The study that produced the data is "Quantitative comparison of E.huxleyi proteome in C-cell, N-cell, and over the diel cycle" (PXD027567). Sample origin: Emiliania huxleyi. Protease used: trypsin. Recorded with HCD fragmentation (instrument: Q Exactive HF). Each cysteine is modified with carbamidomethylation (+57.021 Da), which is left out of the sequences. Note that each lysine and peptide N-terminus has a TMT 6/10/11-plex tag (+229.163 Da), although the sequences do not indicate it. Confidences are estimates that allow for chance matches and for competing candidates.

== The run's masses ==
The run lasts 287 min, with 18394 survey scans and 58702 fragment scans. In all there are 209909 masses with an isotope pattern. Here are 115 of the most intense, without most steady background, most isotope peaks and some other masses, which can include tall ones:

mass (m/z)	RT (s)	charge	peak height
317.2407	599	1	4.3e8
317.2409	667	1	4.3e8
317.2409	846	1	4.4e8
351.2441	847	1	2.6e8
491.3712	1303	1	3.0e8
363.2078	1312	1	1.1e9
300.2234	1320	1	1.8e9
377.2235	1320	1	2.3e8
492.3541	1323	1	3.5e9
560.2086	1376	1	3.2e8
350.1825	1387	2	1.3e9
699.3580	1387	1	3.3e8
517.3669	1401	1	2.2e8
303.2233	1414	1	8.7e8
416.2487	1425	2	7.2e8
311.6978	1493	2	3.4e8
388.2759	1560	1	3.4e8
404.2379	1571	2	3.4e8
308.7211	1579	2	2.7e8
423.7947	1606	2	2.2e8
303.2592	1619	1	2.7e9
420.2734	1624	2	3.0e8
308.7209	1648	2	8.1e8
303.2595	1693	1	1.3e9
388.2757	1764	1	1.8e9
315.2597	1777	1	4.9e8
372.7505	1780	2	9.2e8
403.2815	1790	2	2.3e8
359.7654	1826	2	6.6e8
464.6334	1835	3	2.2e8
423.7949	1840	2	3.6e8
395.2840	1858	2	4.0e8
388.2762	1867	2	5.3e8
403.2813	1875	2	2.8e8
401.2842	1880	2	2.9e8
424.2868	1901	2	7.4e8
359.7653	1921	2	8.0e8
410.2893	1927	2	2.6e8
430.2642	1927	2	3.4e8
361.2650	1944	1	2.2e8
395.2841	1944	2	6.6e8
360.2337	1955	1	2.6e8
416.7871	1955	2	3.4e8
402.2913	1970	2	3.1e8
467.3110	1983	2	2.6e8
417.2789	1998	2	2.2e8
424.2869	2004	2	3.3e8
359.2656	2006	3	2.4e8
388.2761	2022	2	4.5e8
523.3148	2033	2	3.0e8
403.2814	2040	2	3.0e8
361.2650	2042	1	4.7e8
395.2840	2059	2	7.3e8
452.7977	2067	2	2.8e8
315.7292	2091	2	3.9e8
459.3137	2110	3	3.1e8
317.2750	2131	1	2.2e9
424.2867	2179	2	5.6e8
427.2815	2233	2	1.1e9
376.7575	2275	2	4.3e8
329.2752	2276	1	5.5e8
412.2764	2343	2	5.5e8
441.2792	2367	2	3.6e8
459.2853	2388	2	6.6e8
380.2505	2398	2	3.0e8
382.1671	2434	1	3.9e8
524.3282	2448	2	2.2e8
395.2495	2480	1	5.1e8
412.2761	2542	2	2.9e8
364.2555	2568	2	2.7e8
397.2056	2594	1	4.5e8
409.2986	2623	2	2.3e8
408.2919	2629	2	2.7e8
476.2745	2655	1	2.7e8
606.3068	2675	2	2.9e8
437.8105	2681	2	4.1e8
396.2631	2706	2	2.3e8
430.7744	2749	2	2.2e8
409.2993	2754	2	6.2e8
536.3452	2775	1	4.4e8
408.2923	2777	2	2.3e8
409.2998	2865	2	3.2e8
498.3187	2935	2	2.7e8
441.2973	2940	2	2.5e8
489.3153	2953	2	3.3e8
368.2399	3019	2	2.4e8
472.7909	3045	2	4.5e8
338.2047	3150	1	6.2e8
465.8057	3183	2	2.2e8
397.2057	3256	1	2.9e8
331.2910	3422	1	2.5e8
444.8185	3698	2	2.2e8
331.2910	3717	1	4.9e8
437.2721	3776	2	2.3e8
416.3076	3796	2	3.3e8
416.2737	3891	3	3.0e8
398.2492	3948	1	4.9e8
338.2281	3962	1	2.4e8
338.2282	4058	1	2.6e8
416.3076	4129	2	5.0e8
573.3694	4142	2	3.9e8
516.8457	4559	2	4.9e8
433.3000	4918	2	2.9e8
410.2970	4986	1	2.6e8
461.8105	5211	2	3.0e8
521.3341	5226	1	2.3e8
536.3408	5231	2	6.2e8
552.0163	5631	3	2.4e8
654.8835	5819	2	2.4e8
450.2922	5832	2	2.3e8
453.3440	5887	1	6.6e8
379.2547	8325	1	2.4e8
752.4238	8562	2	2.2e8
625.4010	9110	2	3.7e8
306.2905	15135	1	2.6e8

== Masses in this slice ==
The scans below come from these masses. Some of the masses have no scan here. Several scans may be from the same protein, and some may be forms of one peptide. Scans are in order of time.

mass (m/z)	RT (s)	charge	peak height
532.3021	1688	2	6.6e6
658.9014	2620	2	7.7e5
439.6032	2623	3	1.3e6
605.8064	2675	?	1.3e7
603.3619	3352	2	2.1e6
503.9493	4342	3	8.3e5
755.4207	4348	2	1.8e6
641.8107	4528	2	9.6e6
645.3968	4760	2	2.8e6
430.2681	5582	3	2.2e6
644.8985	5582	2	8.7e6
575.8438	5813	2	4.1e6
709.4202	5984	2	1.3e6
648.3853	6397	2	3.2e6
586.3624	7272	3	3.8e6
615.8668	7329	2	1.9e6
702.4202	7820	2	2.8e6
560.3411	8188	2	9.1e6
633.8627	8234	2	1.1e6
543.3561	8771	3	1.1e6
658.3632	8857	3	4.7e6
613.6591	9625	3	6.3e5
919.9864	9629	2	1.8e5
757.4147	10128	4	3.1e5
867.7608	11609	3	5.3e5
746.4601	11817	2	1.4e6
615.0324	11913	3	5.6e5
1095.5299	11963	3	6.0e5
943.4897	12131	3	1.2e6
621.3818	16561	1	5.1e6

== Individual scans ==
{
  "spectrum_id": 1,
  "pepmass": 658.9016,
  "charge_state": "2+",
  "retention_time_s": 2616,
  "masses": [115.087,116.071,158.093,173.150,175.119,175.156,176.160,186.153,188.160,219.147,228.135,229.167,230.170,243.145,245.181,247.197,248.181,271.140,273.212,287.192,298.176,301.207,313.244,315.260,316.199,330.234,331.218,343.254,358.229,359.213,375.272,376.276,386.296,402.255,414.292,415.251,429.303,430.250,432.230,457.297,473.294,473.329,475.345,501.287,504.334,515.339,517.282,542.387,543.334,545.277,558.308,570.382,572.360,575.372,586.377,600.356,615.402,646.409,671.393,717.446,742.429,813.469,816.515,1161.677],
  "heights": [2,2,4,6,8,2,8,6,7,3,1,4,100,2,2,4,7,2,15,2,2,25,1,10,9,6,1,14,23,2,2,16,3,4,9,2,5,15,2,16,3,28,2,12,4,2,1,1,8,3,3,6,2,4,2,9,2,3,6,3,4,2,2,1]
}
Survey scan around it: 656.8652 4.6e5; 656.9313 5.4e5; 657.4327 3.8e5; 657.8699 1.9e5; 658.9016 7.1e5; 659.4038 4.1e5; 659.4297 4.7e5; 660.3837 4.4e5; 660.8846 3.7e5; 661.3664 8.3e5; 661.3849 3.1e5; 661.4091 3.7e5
Peak assignments:
230.170: whole tag
271.140: AAQ internal
273.212: a1
301.207: b1
376.276: y1
402.255: a2
430.250: b2
473.294: a3
501.287: b3
504.334: y2
572.360: a4
575.372: y3
600.356: b4
646.409: y4
671.393: b5
717.446: y5
742.429: b6
813.469: b7
816.515: y6
Proposed peptide: AEAVAAAQK
P(correct): 0.99

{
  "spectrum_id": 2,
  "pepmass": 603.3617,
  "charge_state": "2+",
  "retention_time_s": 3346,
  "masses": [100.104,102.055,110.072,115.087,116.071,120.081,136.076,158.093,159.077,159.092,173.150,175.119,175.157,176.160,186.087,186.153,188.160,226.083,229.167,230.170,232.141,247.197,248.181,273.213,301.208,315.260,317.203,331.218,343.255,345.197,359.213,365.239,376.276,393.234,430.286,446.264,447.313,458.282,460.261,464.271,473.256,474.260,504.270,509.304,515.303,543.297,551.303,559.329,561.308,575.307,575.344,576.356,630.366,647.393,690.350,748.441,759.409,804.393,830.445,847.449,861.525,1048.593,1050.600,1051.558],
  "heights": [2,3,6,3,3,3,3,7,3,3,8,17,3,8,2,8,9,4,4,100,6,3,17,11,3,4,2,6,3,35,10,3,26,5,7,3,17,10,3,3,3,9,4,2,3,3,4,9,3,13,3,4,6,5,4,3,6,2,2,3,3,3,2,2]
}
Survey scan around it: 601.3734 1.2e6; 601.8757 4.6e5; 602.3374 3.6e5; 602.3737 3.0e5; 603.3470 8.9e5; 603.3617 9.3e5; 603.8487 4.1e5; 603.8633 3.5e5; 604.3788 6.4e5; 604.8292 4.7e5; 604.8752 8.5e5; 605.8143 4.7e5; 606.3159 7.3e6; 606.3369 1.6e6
Peak assignments:
102.055: immonium E
230.170: whole tag
317.203: a1
345.197: b1
376.276: y1
430.286: a2
447.313: y2
458.282: b2
559.329: b3
576.356: y3
630.366: b4
647.393: y4
748.441: y5
759.409: b5
830.445: b6
861.525: y6
Proposed peptide: DLTAEAK
P(correct): 0.99

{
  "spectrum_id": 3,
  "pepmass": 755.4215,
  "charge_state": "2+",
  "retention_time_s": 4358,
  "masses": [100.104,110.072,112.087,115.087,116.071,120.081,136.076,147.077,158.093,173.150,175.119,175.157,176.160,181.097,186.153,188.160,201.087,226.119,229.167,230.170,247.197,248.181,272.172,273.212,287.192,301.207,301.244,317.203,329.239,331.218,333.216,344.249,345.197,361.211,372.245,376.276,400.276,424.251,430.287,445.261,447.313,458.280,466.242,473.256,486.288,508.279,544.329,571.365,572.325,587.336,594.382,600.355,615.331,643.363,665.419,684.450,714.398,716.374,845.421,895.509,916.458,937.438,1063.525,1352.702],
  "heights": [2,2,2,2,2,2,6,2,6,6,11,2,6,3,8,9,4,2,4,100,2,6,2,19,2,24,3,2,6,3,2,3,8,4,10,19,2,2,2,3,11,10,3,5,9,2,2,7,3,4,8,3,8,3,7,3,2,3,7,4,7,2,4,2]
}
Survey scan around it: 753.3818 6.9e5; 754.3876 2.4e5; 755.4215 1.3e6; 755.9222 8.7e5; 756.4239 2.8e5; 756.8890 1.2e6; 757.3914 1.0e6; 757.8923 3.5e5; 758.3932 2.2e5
Peak assignments:
120.081: immonium F
230.170: whole tag
273.212: a1
301.207: b1
344.249: a2
372.245: b2
376.276: y1
430.287: y2-NH3
447.313: y2
486.288: b3
587.336: a4
594.382: y3
615.331: b4
665.419: y4
716.374: b5
845.421: b6
895.509: y6
916.458: b7
1063.525: b8
Proposed peptide: AANETEAFAK
P(correct): 0.99

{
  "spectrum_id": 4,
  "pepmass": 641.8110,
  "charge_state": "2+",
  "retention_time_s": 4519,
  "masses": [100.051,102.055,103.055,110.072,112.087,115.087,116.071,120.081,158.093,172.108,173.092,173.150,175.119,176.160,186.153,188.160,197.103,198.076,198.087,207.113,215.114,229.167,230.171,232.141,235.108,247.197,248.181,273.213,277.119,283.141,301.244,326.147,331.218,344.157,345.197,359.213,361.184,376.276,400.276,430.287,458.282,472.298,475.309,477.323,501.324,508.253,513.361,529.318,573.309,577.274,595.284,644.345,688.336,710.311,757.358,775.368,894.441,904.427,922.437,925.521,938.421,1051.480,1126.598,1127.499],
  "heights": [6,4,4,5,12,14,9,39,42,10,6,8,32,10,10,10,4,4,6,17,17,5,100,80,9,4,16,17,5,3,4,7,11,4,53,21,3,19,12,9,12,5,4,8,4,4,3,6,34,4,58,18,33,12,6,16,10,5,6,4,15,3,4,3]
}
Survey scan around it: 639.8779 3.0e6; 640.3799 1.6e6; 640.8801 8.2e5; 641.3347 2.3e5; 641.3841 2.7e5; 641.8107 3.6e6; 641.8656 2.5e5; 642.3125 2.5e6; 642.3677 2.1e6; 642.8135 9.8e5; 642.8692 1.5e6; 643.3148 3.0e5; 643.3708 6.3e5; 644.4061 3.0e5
Peak assignments:
102.055: immonium E
112.087: immonium R-NH3
120.081: immonium F
158.093: y1-NH3
175.119: y1
207.113: SF-CO internal
215.114: y2-NH3
230.171: whole tag
232.141: y2
235.108: SF internal
277.119: FE internal
344.157: y3-NH3
345.197: b1
361.184: y3
430.287: a2
458.282: b2
508.253: y4
573.309: b3
577.274: y5-H2O
595.284: y5
688.336: b4
710.311: y6
757.358: b5-H2O
775.368: b5
894.441: a6
904.427: b6-H2O
922.437: b6
938.421: y8
1051.480: b7
Proposed peptide: DLDDSFEGR
P(correct): 0.99

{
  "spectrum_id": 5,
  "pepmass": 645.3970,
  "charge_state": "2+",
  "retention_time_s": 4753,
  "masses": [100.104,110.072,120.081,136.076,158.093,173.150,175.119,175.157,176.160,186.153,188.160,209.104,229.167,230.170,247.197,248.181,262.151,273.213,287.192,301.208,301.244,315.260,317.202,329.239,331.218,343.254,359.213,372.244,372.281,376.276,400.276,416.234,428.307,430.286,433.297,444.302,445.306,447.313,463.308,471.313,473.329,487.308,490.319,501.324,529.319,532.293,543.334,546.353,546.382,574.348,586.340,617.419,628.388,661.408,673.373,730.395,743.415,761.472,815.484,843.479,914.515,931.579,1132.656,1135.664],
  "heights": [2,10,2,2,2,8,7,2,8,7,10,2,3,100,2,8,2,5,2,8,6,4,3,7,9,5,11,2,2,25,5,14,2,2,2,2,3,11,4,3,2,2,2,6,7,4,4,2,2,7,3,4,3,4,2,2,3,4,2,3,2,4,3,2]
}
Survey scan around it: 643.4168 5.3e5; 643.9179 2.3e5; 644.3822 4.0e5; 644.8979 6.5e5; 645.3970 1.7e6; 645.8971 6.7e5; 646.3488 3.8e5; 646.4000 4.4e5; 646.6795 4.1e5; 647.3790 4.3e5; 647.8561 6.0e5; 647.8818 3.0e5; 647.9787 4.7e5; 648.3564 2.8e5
Peak assignments:
230.170: whole tag
331.218: a1
359.213: b1
376.276: y1
416.234: b2
430.286: y2-NH3
447.313: y2
501.324: a3
529.319: b3
586.340: b4
617.419: y4
673.373: b5
730.395: b6
761.472: y6
815.484: a7
843.479: b7
914.515: b8
931.579: y8
Proposed peptide: EGIGSGLAK
P(correct): 0.99

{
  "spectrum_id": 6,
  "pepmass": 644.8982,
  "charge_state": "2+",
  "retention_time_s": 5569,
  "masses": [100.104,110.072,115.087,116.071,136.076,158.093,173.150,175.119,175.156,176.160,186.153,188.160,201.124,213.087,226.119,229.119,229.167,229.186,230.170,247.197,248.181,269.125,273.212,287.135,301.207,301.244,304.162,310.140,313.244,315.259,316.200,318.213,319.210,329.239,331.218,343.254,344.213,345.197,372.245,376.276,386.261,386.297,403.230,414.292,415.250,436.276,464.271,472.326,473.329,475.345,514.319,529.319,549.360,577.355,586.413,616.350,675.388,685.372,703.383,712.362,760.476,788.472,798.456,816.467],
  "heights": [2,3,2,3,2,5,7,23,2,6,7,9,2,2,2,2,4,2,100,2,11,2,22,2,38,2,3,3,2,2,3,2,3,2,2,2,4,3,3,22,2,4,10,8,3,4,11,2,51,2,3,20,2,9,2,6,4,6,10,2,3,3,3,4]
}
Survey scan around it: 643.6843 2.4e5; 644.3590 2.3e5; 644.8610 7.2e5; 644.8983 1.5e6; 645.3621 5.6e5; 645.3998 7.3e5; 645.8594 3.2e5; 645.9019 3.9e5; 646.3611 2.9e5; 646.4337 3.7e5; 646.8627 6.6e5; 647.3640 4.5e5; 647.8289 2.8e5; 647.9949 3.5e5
Peak assignments:
201.124: SI internal
229.119: LD internal
230.170: whole tag
273.212: a1
301.207: b1
376.276: y1
386.297: a2
414.292: b2
473.329: y2
529.319: b3
586.413: y3
616.350: b4
675.388: a5
685.372: b5-H2O
703.383: b5
760.476: y5
788.472: a6
798.456: b6-H2O
816.467: b6
Proposed peptide: ALDSSIPK
P(correct): 0.99

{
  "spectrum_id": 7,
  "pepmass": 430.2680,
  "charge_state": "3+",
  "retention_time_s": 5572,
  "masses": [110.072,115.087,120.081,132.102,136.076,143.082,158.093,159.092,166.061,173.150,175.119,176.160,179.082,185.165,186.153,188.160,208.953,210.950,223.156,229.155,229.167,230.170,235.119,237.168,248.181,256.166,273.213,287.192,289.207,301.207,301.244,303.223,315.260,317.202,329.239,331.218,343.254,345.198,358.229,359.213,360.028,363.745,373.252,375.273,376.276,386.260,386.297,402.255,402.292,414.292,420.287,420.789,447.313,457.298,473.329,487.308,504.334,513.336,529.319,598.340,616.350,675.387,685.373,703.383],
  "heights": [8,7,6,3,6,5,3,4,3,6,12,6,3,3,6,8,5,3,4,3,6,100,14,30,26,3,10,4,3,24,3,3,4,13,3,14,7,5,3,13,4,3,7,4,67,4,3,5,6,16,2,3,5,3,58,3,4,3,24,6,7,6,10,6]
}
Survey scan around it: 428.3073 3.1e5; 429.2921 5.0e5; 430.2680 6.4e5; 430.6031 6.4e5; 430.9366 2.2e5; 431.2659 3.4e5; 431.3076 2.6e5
The same neutral mass as scan 6, in a different charge state and at about the same time. The peaks in common include scan 6's b1, b2, b3, b4, b5, y1 and y2.
Peak assignments:
230.170: whole tag
237.168: y2++
273.213: a1
301.207: b1
376.276: y1
386.297: a2
414.292: b2
473.329: y2
529.319: b3
598.340: b4-H2O
616.350: b4
675.387: a5
685.373: b5-H2O
703.383: b5
Proposed peptide: ALDSSIPK
P(correct): 0.99

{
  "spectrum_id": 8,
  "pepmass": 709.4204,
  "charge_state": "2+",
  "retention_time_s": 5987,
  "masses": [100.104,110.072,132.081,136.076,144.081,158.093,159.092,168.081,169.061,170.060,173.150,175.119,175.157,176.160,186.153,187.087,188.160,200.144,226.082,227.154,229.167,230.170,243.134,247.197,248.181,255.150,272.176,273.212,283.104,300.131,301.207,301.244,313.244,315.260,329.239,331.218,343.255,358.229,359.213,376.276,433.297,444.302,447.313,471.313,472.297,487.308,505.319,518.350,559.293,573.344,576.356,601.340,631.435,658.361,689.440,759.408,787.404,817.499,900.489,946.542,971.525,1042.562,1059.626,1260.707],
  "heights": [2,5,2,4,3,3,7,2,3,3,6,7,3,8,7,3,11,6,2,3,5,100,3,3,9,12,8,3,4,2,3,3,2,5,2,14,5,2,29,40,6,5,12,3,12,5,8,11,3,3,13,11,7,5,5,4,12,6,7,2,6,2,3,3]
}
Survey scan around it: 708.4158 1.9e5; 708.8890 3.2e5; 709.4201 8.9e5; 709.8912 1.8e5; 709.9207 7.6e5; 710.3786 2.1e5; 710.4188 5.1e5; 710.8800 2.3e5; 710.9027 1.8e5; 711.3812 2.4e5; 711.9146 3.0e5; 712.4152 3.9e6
Peak assignments:
230.170: whole tag
331.218: a1
359.213: b1
376.276: y1
444.302: a2
447.313: y2
472.297: b2
518.350: y3
573.344: a3
601.340: b3
631.435: y4
658.361: b4
759.408: a5
787.404: b5
817.499: y6
900.489: b6
946.542: y7
971.525: b7
1042.562: b8
1059.626: y8
Proposed peptide: ELEGEIAAK
P(correct): 0.99

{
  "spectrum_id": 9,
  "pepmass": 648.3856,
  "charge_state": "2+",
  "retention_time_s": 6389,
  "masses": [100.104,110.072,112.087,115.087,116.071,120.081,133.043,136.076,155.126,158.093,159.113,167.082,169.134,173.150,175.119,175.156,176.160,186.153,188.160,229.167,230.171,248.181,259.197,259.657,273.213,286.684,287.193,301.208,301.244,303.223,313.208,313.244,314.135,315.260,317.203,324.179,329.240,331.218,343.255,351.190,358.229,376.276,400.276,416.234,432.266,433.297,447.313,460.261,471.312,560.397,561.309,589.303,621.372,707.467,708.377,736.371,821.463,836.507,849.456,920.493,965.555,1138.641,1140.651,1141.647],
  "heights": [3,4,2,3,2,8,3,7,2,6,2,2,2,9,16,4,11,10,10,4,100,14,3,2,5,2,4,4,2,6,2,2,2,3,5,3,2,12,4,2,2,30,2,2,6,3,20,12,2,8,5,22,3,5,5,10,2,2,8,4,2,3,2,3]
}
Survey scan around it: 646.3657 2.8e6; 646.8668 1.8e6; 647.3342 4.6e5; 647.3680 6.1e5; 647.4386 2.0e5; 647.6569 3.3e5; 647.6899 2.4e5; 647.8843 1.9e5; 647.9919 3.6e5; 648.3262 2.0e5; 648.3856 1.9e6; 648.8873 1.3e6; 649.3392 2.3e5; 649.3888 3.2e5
Peak assignments:
120.081: immonium F
230.171: whole tag
303.223: a1
331.218: b1
376.276: y1
432.266: a2
447.313: y2
460.261: b2
560.397: y3
561.309: a3
589.303: b3
707.467: y4
708.377: a4
736.371: b4
821.463: a5
836.507: y5
849.456: b5
920.493: b6
965.555: y6
Proposed peptide: TEEFLAK
P(correct): 0.99

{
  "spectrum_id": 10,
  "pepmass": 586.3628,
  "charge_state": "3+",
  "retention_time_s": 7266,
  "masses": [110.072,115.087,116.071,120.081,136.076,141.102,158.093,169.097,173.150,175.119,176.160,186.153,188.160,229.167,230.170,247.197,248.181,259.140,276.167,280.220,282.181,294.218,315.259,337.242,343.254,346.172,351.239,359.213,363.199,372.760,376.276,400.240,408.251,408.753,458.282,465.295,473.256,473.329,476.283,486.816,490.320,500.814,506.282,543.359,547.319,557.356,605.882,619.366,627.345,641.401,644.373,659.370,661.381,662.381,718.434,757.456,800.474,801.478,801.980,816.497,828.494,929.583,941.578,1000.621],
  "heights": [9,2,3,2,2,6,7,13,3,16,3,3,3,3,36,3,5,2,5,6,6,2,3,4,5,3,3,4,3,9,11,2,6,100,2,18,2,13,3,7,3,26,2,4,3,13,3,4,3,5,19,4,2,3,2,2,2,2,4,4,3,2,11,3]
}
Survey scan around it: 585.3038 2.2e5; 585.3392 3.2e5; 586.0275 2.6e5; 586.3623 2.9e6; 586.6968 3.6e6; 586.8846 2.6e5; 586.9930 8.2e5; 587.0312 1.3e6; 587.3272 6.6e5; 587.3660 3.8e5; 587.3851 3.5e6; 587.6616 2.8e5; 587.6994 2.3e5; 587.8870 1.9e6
Peak assignments:
141.102: PA-CO internal
158.093: y1-NH3
169.097: PA internal
175.119: y1
230.170: whole tag
259.140: y2-NH3
276.167: y2
282.181: ALP internal
294.218: b1++
346.172: y3-NH3
351.239: b2++
363.199: y3
400.240: b3-NH3++
408.753: b3++
465.295: b4++
476.283: y4
500.814: b5++
547.319: y5
557.356: b6++
605.882: b7++
627.345: y6-NH3
641.401: b8++
644.373: y6
757.456: y7
816.497: b3
828.494: y8
929.583: b4
941.578: y9
1000.621: b5
Proposed peptide: KNDLALPAISTR
P(correct): 0.99

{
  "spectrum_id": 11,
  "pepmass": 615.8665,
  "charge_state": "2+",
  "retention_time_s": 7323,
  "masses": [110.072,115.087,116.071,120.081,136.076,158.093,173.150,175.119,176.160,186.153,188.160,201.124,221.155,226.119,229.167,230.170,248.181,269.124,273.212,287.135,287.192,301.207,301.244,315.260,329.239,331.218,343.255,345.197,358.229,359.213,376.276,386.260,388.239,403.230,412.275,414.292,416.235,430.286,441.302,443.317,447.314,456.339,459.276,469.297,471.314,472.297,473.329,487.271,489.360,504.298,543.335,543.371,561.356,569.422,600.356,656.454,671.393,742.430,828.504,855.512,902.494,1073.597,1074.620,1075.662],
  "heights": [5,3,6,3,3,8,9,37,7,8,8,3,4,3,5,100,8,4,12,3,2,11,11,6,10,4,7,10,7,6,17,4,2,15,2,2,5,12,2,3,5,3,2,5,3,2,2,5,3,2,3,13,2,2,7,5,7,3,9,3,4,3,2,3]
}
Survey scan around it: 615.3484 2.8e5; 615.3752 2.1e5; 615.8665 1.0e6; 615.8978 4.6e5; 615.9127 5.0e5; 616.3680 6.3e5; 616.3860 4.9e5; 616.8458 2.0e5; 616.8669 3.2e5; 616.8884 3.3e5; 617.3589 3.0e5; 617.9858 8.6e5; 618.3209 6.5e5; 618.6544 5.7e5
Peak assignments:
158.093: y1-NH3
175.119: y1
230.170: whole tag
287.135: y2-NH3
301.244: a1
329.239: b1
403.230: y3
412.275: b2-H2O
430.286: b2
543.371: b3
656.454: b4
828.504: b6
902.494: y8
Proposed peptide: VTLIGDVER
P(correct): 0.99

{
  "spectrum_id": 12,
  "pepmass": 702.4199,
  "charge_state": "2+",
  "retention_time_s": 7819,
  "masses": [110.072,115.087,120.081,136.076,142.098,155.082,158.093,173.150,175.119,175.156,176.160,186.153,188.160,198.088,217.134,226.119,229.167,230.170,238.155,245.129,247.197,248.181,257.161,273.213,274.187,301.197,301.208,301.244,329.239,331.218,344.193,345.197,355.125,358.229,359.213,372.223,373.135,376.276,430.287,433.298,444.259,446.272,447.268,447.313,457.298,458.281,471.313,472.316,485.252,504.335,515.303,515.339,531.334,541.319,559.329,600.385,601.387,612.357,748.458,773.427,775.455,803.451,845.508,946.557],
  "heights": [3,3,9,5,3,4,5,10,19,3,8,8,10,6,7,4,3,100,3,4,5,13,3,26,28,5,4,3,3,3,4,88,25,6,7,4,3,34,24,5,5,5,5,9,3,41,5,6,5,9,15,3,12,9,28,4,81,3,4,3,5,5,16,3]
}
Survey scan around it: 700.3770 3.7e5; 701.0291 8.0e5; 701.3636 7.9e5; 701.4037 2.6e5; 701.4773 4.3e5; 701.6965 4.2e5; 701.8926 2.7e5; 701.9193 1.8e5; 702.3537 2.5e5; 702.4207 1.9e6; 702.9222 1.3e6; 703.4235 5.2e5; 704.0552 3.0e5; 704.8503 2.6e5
Peak assignments:
120.081: immonium F
155.082: PG internal
217.134: PF-CO internal
226.119: PGA internal
230.170: whole tag
245.129: PF internal
301.197: y4++
345.197: b1
376.276: y1
430.287: a2
447.313: y2
458.281: b2
504.335: y3
531.334: a3
541.319: b3-H2O
559.329: b3
601.387: y4
748.458: y5
775.455: a5
803.451: b5
845.508: y6
946.557: y7
Proposed peptide: DLTPFPGAK
P(correct): 0.99

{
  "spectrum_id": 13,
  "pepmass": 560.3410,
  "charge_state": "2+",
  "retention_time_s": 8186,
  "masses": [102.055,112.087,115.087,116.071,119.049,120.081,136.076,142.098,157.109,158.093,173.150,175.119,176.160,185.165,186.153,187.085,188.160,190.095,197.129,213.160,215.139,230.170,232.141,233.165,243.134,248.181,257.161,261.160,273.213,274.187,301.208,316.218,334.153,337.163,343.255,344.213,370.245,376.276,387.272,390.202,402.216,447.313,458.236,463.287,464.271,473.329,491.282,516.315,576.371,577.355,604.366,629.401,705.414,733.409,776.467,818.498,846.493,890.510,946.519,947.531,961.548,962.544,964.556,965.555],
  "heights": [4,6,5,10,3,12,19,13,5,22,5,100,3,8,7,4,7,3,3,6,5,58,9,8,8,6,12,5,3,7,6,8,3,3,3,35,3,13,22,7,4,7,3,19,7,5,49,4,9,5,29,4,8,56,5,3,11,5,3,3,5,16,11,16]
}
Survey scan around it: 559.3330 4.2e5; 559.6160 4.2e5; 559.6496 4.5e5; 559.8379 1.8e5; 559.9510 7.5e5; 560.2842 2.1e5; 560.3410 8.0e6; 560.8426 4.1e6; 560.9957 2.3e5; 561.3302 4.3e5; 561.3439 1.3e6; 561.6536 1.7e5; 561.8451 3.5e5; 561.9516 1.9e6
Peak assignments:
102.055: immonium E
112.087: immonium R-NH3
120.081: immonium F
157.109: y1-H2O
158.093: y1-NH3
175.119: y1
185.165: IV-CO internal
213.160: IV internal
215.139: IE-CO internal
230.170: whole tag
233.165: FI-CO internal
243.134: IE internal
257.161: y2-NH3
261.160: FI internal
274.187: y2
316.218: a1
344.213: b1
370.245: y3-NH3
387.272: y3
390.202: FIE internal
463.287: a2
491.282: b2
516.315: y4
576.371: a3
604.366: b3
629.401: y5
705.414: a4
733.409: b4
776.467: y6
818.498: a5
846.493: b5
Proposed peptide: NFIEIVR
P(correct): 0.99

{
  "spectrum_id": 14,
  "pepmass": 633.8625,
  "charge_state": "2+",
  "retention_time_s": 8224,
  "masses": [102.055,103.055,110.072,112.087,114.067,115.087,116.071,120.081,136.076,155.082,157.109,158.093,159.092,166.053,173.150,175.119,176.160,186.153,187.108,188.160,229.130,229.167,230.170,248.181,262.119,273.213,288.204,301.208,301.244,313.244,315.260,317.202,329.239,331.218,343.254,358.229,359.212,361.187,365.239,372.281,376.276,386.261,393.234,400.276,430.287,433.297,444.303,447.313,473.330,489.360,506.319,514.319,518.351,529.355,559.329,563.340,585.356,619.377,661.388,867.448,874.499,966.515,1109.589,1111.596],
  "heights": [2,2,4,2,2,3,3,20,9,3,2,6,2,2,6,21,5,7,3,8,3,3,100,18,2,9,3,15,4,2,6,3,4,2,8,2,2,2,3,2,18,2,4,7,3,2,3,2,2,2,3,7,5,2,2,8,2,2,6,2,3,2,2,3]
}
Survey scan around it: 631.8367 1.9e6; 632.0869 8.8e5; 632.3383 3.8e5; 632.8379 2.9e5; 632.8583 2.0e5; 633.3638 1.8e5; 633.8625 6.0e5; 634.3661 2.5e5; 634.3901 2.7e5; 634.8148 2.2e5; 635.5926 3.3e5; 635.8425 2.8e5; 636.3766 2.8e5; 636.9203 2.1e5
Peak assignments:
112.087: immonium R-NH3
120.081: immonium F
157.109: y1-H2O
158.093: y1-NH3
175.119: y1
229.130: y2-NH3
230.170: whole tag
262.119: GGF internal
273.213: a1
301.208: b1
361.187: VNF internal
372.281: a2
400.276: b2
514.319: b3
661.388: b4
867.448: y8
874.499: b7
966.515: y9
Proposed peptide: AVNFVGGFAR
P(correct): 0.99

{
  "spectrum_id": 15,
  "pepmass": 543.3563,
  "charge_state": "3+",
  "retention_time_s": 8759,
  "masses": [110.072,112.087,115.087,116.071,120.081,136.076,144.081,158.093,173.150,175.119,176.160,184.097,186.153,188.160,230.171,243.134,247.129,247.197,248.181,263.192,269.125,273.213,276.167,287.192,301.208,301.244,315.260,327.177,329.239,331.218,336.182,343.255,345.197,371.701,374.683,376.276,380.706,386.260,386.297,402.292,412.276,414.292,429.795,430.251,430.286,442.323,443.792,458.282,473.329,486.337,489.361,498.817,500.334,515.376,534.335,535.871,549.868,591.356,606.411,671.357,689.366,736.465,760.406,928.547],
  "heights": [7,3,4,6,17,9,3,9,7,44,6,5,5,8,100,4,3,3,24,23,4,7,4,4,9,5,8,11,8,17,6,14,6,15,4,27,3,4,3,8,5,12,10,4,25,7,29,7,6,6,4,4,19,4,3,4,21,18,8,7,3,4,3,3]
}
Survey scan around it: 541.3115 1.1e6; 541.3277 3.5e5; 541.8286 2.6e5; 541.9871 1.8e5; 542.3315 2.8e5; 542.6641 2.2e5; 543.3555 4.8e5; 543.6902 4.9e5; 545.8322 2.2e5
Peak assignments:
112.087: immonium R-NH3
158.093: y1-NH3
175.119: y1
230.171: whole tag
315.260: a1
343.255: b1
443.792: b4++
500.334: b5++
549.868: b6++
606.411: b7++
928.547: y8
Proposed peptide: LKGEIVLIER
P(correct): 0.90

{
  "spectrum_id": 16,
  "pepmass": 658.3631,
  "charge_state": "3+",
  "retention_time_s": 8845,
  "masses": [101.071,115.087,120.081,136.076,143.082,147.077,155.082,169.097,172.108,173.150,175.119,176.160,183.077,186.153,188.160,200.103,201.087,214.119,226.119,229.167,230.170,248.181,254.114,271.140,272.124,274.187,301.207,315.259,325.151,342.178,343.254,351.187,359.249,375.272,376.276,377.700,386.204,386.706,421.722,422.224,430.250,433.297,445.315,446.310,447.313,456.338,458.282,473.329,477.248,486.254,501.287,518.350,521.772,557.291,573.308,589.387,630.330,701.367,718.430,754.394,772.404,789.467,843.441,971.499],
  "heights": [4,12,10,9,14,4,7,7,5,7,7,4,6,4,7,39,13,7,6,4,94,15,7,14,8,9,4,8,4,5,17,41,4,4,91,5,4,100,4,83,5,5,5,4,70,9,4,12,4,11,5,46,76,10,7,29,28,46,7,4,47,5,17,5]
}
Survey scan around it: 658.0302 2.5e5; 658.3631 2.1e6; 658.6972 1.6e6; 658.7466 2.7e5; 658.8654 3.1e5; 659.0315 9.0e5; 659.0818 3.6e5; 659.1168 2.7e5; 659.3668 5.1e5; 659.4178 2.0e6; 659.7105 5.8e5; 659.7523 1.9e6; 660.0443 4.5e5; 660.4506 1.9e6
Peak assignments:
101.071: immonium Q
143.082: y2-H2O
214.119: y3-H2O
230.170: whole tag
430.250: b2
630.330: b4
701.367: b5
754.394: b6-H2O
772.404: b6
843.441: b7
Proposed peptide: EAEAAAAAQKAEAAAAA
P(correct): 0.85
Other possibilities: something unlisted [0.15]

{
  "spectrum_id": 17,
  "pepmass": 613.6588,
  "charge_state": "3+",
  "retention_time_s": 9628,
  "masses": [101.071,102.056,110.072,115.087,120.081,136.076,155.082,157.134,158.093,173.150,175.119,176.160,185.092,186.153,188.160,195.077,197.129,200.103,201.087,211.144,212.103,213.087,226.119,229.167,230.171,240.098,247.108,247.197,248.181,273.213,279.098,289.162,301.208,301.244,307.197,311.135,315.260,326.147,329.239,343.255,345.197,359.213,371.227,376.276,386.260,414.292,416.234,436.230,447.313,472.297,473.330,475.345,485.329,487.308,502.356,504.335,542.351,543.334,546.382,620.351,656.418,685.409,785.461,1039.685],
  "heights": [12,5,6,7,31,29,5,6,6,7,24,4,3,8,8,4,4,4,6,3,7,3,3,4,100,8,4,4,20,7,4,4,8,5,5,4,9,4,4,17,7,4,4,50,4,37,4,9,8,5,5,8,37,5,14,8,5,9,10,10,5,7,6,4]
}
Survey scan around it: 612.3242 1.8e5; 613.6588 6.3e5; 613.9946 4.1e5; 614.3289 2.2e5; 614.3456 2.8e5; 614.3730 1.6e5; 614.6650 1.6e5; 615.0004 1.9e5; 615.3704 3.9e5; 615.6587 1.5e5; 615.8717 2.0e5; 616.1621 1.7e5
Peak assignments:
101.071: immonium Q
102.056: immonium E
120.081: immonium F
136.076: immonium Y
158.093: y1-NH3
175.119: y1
230.171: whole tag
289.162: y2
315.260: a1
343.255: b1
414.292: b2
436.230: y3
485.329: b3
620.351: y5
Proposed peptide: IAAQQAEYDAIFNR
P(correct): 0.99

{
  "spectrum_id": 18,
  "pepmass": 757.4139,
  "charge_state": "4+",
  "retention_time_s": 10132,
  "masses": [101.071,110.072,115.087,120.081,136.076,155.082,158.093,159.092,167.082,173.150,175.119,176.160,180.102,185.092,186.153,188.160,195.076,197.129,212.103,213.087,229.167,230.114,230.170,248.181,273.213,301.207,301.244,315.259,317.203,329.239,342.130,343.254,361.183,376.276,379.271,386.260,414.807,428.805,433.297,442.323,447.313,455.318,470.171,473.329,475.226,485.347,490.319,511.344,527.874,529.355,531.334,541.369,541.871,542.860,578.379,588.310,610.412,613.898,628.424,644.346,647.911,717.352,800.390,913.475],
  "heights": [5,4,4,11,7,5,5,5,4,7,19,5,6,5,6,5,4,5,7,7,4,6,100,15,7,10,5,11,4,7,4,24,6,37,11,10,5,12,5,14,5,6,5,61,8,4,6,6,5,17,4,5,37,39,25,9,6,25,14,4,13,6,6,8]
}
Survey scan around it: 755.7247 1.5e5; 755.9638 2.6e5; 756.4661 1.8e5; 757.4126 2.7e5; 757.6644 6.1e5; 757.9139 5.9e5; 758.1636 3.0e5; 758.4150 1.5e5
Peak assignments:
230.170: whole tag
376.276: y1
379.271: b3++
428.805: b4++
455.318: y2-H2O
470.171: PPCD internal
473.329: y2
485.347: b5++
542.860: b6++
578.379: b7++
613.898: b8++
Proposed peptide: KVAVIDAALNPPCDGAECDVPK
P(correct): 0.90

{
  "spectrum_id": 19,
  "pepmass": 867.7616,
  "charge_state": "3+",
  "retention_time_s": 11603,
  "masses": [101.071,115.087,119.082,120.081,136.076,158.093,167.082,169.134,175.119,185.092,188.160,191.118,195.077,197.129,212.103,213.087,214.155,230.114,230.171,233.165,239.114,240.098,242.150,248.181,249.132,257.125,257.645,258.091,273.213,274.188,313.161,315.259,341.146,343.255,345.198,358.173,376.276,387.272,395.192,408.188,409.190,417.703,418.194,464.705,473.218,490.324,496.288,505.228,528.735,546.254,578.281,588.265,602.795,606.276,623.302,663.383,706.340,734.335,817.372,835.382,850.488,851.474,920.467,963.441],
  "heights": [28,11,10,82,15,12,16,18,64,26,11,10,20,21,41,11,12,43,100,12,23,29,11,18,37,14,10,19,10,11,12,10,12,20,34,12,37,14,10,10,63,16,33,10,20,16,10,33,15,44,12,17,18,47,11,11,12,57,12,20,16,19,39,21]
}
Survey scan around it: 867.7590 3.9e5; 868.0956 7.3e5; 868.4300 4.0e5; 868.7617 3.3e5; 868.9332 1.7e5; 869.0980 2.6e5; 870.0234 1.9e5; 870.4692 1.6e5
Peak assignments:
101.071: immonium Q
120.081: immonium F
158.093: y1-NH3
175.119: y1
212.103: AGT-H2O internal
230.114: AGT internal
230.171: whole tag
274.188: y2
345.198: b1
358.173: QTQ internal
387.272: y3
505.228: b2
578.281: a3
588.265: b3-H2O
606.276: b3
663.383: y5
706.340: a4
734.335: b4
817.372: b5-H2O
835.382: b5
920.467: y7
963.441: b6
Proposed peptide: DCTQTQQLFAGTTPCFELVR
P(correct): 0.99

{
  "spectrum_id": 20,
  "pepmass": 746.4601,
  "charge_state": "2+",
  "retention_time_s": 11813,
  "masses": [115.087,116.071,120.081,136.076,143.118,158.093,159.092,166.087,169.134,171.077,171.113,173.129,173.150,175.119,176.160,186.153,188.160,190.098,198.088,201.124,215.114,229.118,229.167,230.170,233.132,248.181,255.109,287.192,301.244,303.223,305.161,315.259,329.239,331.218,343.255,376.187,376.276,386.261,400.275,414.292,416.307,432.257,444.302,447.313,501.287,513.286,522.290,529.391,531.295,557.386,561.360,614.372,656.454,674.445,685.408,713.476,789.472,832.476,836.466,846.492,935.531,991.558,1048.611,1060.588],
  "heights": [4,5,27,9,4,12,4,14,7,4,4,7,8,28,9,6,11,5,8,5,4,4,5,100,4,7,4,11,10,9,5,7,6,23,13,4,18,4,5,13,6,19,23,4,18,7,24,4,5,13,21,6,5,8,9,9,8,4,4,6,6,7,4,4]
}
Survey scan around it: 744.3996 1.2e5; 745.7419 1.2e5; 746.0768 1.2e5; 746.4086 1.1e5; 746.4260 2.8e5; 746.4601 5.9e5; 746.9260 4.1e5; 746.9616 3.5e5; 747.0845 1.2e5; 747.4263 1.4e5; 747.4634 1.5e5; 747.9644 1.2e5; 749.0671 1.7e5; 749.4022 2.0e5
Peak assignments:
120.081: immonium F
158.093: y1-NH3
175.119: y1
230.170: whole tag
303.223: a1
305.161: y2-NH3
331.218: b1
416.307: a2
444.302: b2
529.391: a3
557.386: b3
656.454: b4
713.476: b5
836.466: y8
935.531: y9
1048.611: y10
Proposed peptide: TLIVGIGSTVFR
P(correct): 0.65
Other possibilities: TLLVGLGSTVFR [0.30]

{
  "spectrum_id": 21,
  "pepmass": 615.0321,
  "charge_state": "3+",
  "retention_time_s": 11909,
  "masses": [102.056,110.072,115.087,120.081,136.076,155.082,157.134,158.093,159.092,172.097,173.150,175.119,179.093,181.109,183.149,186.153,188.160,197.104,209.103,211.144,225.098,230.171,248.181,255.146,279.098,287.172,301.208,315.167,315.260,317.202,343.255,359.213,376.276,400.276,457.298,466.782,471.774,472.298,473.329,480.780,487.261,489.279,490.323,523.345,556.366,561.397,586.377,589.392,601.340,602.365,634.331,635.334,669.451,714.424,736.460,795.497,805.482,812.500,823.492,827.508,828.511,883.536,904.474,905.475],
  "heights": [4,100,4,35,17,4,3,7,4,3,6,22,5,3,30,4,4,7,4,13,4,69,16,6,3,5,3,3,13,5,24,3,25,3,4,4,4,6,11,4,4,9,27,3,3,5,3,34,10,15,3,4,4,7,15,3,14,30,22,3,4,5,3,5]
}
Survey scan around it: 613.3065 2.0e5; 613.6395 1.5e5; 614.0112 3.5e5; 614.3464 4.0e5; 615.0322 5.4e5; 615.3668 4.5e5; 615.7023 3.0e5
Peak assignments:
110.072: immonium H
120.081: immonium F
158.093: y1-NH3
175.119: y1
181.109: HA-CO internal
183.149: PI-CO internal
197.104: SH-CO internal
209.103: HA internal
211.144: PI internal
225.098: SH internal
230.171: whole tag
315.167: IGSG internal
315.260: a1
343.255: b1
471.774: b6-H2O++
480.780: b6++
489.279: y5
490.323: b2
561.397: a3
589.392: b3
602.365: y6
736.460: b4
795.497: a5
805.482: b5-H2O
812.500: y8
823.492: b5
883.536: y9
Proposed peptide: IFVFSHAPIIGSGLR
P(correct): 0.99

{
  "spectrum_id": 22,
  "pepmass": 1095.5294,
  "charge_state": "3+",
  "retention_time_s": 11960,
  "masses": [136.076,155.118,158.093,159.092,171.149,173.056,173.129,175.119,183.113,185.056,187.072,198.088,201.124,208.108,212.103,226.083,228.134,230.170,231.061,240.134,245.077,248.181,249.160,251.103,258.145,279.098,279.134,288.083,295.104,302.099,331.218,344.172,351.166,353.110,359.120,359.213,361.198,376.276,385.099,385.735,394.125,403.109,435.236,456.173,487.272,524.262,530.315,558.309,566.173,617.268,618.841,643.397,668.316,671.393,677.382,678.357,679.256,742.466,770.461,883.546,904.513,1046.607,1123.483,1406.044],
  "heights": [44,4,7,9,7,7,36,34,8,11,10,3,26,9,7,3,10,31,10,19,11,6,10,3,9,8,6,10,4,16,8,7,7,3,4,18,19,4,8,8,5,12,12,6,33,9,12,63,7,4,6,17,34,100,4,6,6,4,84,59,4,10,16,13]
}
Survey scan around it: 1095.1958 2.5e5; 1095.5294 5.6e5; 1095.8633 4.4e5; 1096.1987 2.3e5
Peak assignments:
136.076: immonium Y
158.093: y1-NH3
159.092: immonium W
173.056: DG internal
173.129: VT-CO internal
175.119: y1
183.113: VT-H2O internal
187.072: EG internal
201.124: VT internal
212.103: PN internal
228.134: VQ internal
230.170: whole tag
231.061: DD internal
240.134: GVT-H2O internal
245.077: DE internal
251.103: SY internal
258.145: GVT internal
279.098: YD internal
288.083: DDG internal
302.099: GDE internal
331.218: a1
344.172: y2-NH3
359.120: NED internal
359.213: b1
361.198: y2
394.125: YDD internal
403.109: DDGD internal
456.173: PNED internal
487.272: b2
524.262: y3
530.315: a3
558.309: b3
617.268: y10-H2O++
643.397: a4
668.316: y5
671.393: b4
742.466: a5
770.461: b5
883.546: b6
1046.607: b7
1123.483: y9
Proposed peptide: EQALVLYDDGDEGVTVVQPNEDGSYWR selected as M+1
P(correct): 0.90

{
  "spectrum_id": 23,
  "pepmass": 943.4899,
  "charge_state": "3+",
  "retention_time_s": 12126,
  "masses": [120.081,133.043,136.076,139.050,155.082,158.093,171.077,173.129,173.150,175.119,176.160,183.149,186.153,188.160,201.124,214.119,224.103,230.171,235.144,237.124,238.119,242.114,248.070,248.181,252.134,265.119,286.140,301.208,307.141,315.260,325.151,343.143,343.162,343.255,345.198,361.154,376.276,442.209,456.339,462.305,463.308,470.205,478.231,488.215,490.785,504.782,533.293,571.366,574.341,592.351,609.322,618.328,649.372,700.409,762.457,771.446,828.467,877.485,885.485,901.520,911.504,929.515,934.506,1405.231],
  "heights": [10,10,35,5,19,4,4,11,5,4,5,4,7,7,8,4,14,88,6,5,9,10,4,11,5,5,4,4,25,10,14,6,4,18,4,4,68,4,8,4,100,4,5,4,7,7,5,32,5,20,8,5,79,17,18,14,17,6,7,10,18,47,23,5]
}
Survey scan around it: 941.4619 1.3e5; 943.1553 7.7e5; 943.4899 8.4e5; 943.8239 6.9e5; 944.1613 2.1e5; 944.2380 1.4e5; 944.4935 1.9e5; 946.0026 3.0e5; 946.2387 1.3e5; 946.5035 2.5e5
Peak assignments:
133.043: immonium C(cam)
136.076: immonium Y
155.082: PG internal
173.129: SL-CO internal
201.124: SL internal
224.103: PGS-H2O internal
230.171: whole tag
237.124: TY-CO internal
242.114: PGS internal
248.070: CS internal
265.119: TY internal
286.140: LGD internal
315.260: a1
343.143: CSL-H2O internal
343.162: TPGS internal
343.255: b1
361.154: CSL internal
376.276: y1
456.339: b2
463.308: y2
571.366: b3
574.341: y3-H2O
592.351: y3
649.372: y4
700.409: b4
762.457: y5
771.446: b5
828.467: b6
877.485: y6
901.520: a7
911.504: b7-H2O
929.515: b7
934.506: y7
Proposed peptide: ILDEAGTPGSTYVCSLGDLGESK selected as M+1
P(correct): 0.99

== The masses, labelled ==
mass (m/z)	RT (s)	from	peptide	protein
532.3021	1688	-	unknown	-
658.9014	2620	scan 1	AEAVAAAQK	Uncharacterized protein (R1D3U4)
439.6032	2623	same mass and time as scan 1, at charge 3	AEAVAAAQK	Uncharacterized protein (R1D3U4)
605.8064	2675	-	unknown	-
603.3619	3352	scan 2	DLTAEAK	Clp protease (R1BVQ4)
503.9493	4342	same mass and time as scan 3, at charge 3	AANETEAFAK	WW domain-containing protein (R1D2M6)
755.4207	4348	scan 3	AANETEAFAK	WW domain-containing protein (R1D2M6)
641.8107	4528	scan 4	DLDDSFEGR	Calcineurin-like phosphoesterase domain-containing protein (A0A7S3T7E8)
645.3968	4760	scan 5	EGIGSGLAK	WW domain-containing protein (R1D2M6)
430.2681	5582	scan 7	ALDSSIPK	Calcineurin-like phosphoesterase domain-containing protein (A0A7S3T7E8)
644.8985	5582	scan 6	ALDSSIPK	Calcineurin-like phosphoesterase domain-containing protein (A0A7S3T7E8)
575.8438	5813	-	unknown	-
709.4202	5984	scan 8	ELEGEIAAK	WW domain-containing protein (R1D2M6)
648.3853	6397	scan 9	TEEFLAK	Peptidase S9 prolyl oligopeptidase catalytic domain-containing protein (R1D9Z0)
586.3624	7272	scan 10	KNDLALPAISTR	Calcineurin-like phosphoesterase domain-containing protein (A0A7S3T7E8)
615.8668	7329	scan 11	VTLIGDVER	DUF2470 domain-containing protein (A0A7S3TA66)
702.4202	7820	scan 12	DLTPFPGAK	Peptidase S9 prolyl oligopeptidase catalytic domain-containing protein (R1D9Z0)
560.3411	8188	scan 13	NFIEIVR	Calcineurin-like phosphoesterase domain-containing protein (A0A7S3T7E8)
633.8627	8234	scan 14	AVNFVGGFAR	DUF2470 domain-containing protein (A0A7S3TA66)
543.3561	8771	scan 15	LKGEIVLIER	WW domain-containing protein (R1D2M6)
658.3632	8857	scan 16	EAEAAAAAQKAEAAAAA	Uncharacterized protein (R1D3U4)
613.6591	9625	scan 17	IAAQQAEYDAIFNR	Uncharacterized protein (R1D3U4)
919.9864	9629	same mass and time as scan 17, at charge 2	IAAQQAEYDAIFNR	Uncharacterized protein (R1D3U4)
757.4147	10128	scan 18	KVAVIDAALNPPCDGAECDVPK	Calcineurin-like phosphoesterase domain-containing protein (A0A7S3T7E8)
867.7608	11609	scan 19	DCTQTQQLFAGTTPCFELVR	Calcineurin-like phosphoesterase domain-containing protein (A0A7S3T7E8)
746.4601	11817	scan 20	TLIVGIGSTVFR (I or L uncertain)	Calcineurin-like phosphoesterase domain-containing protein (A0A7S3T7E8)
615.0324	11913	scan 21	IFVFSHAPIIGSGLR	Calcineurin-like phosphoesterase domain-containing protein (A0A7S3T7E8)
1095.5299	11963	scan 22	EQALVLYDDGDEGVTVVQPNEDGSYWR selected as M+1	Calcineurin-like phosphoesterase domain-containing protein (A0A7S3T7E8)
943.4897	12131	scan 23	ILDEAGTPGSTYVCSLGDLGESK selected as M+1	Calcineurin-like phosphoesterase domain-containing protein (A0A7S3T7E8)
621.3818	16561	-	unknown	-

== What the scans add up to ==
- Scans 1, 16 and 17: 3 peptides of Uncharacterized protein (EMIHUDRAFT_468513, R1D3U4). These scans cover residues 567-583, 604-612 and 697-710 of its 863 residues.
- Scans 3, 5, 8 and 15: 4 peptides of WW domain-containing protein (EMIHUDRAFT_453005, R1D2M6). These scans cover residues 12-20, 28-37, 41-50 and 88-96 of its 183 residues.
- Scans 4, 6, 7, 10, 13, 18, 19, 20, 21, 22 and 23: 10 peptides of Calcineurin-like phosphoesterase domain-containing protein (EHUX00137_LOCUS33488, A0A7S3T7E8). These scans cover residues 49-57, 63-105, 159-170, 204-218, 242-248, 429-477 and 529-548 of its 548 residues.
- Scans 9 and 12: 2 peptides of Peptidase S9 prolyl oligopeptidase catalytic domain-containing protein (EMIHUDRAFT_107292, R1D9Z0). These scans cover residues 26-34 and 482-488 of its 523 residues.
- Scans 11 and 14: 2 peptides of DUF2470 domain-containing protein (EHUX00137_LOCUS34201, A0A7S3TA66). These scans cover residues 184-192 and 232-241 of its 366 residues.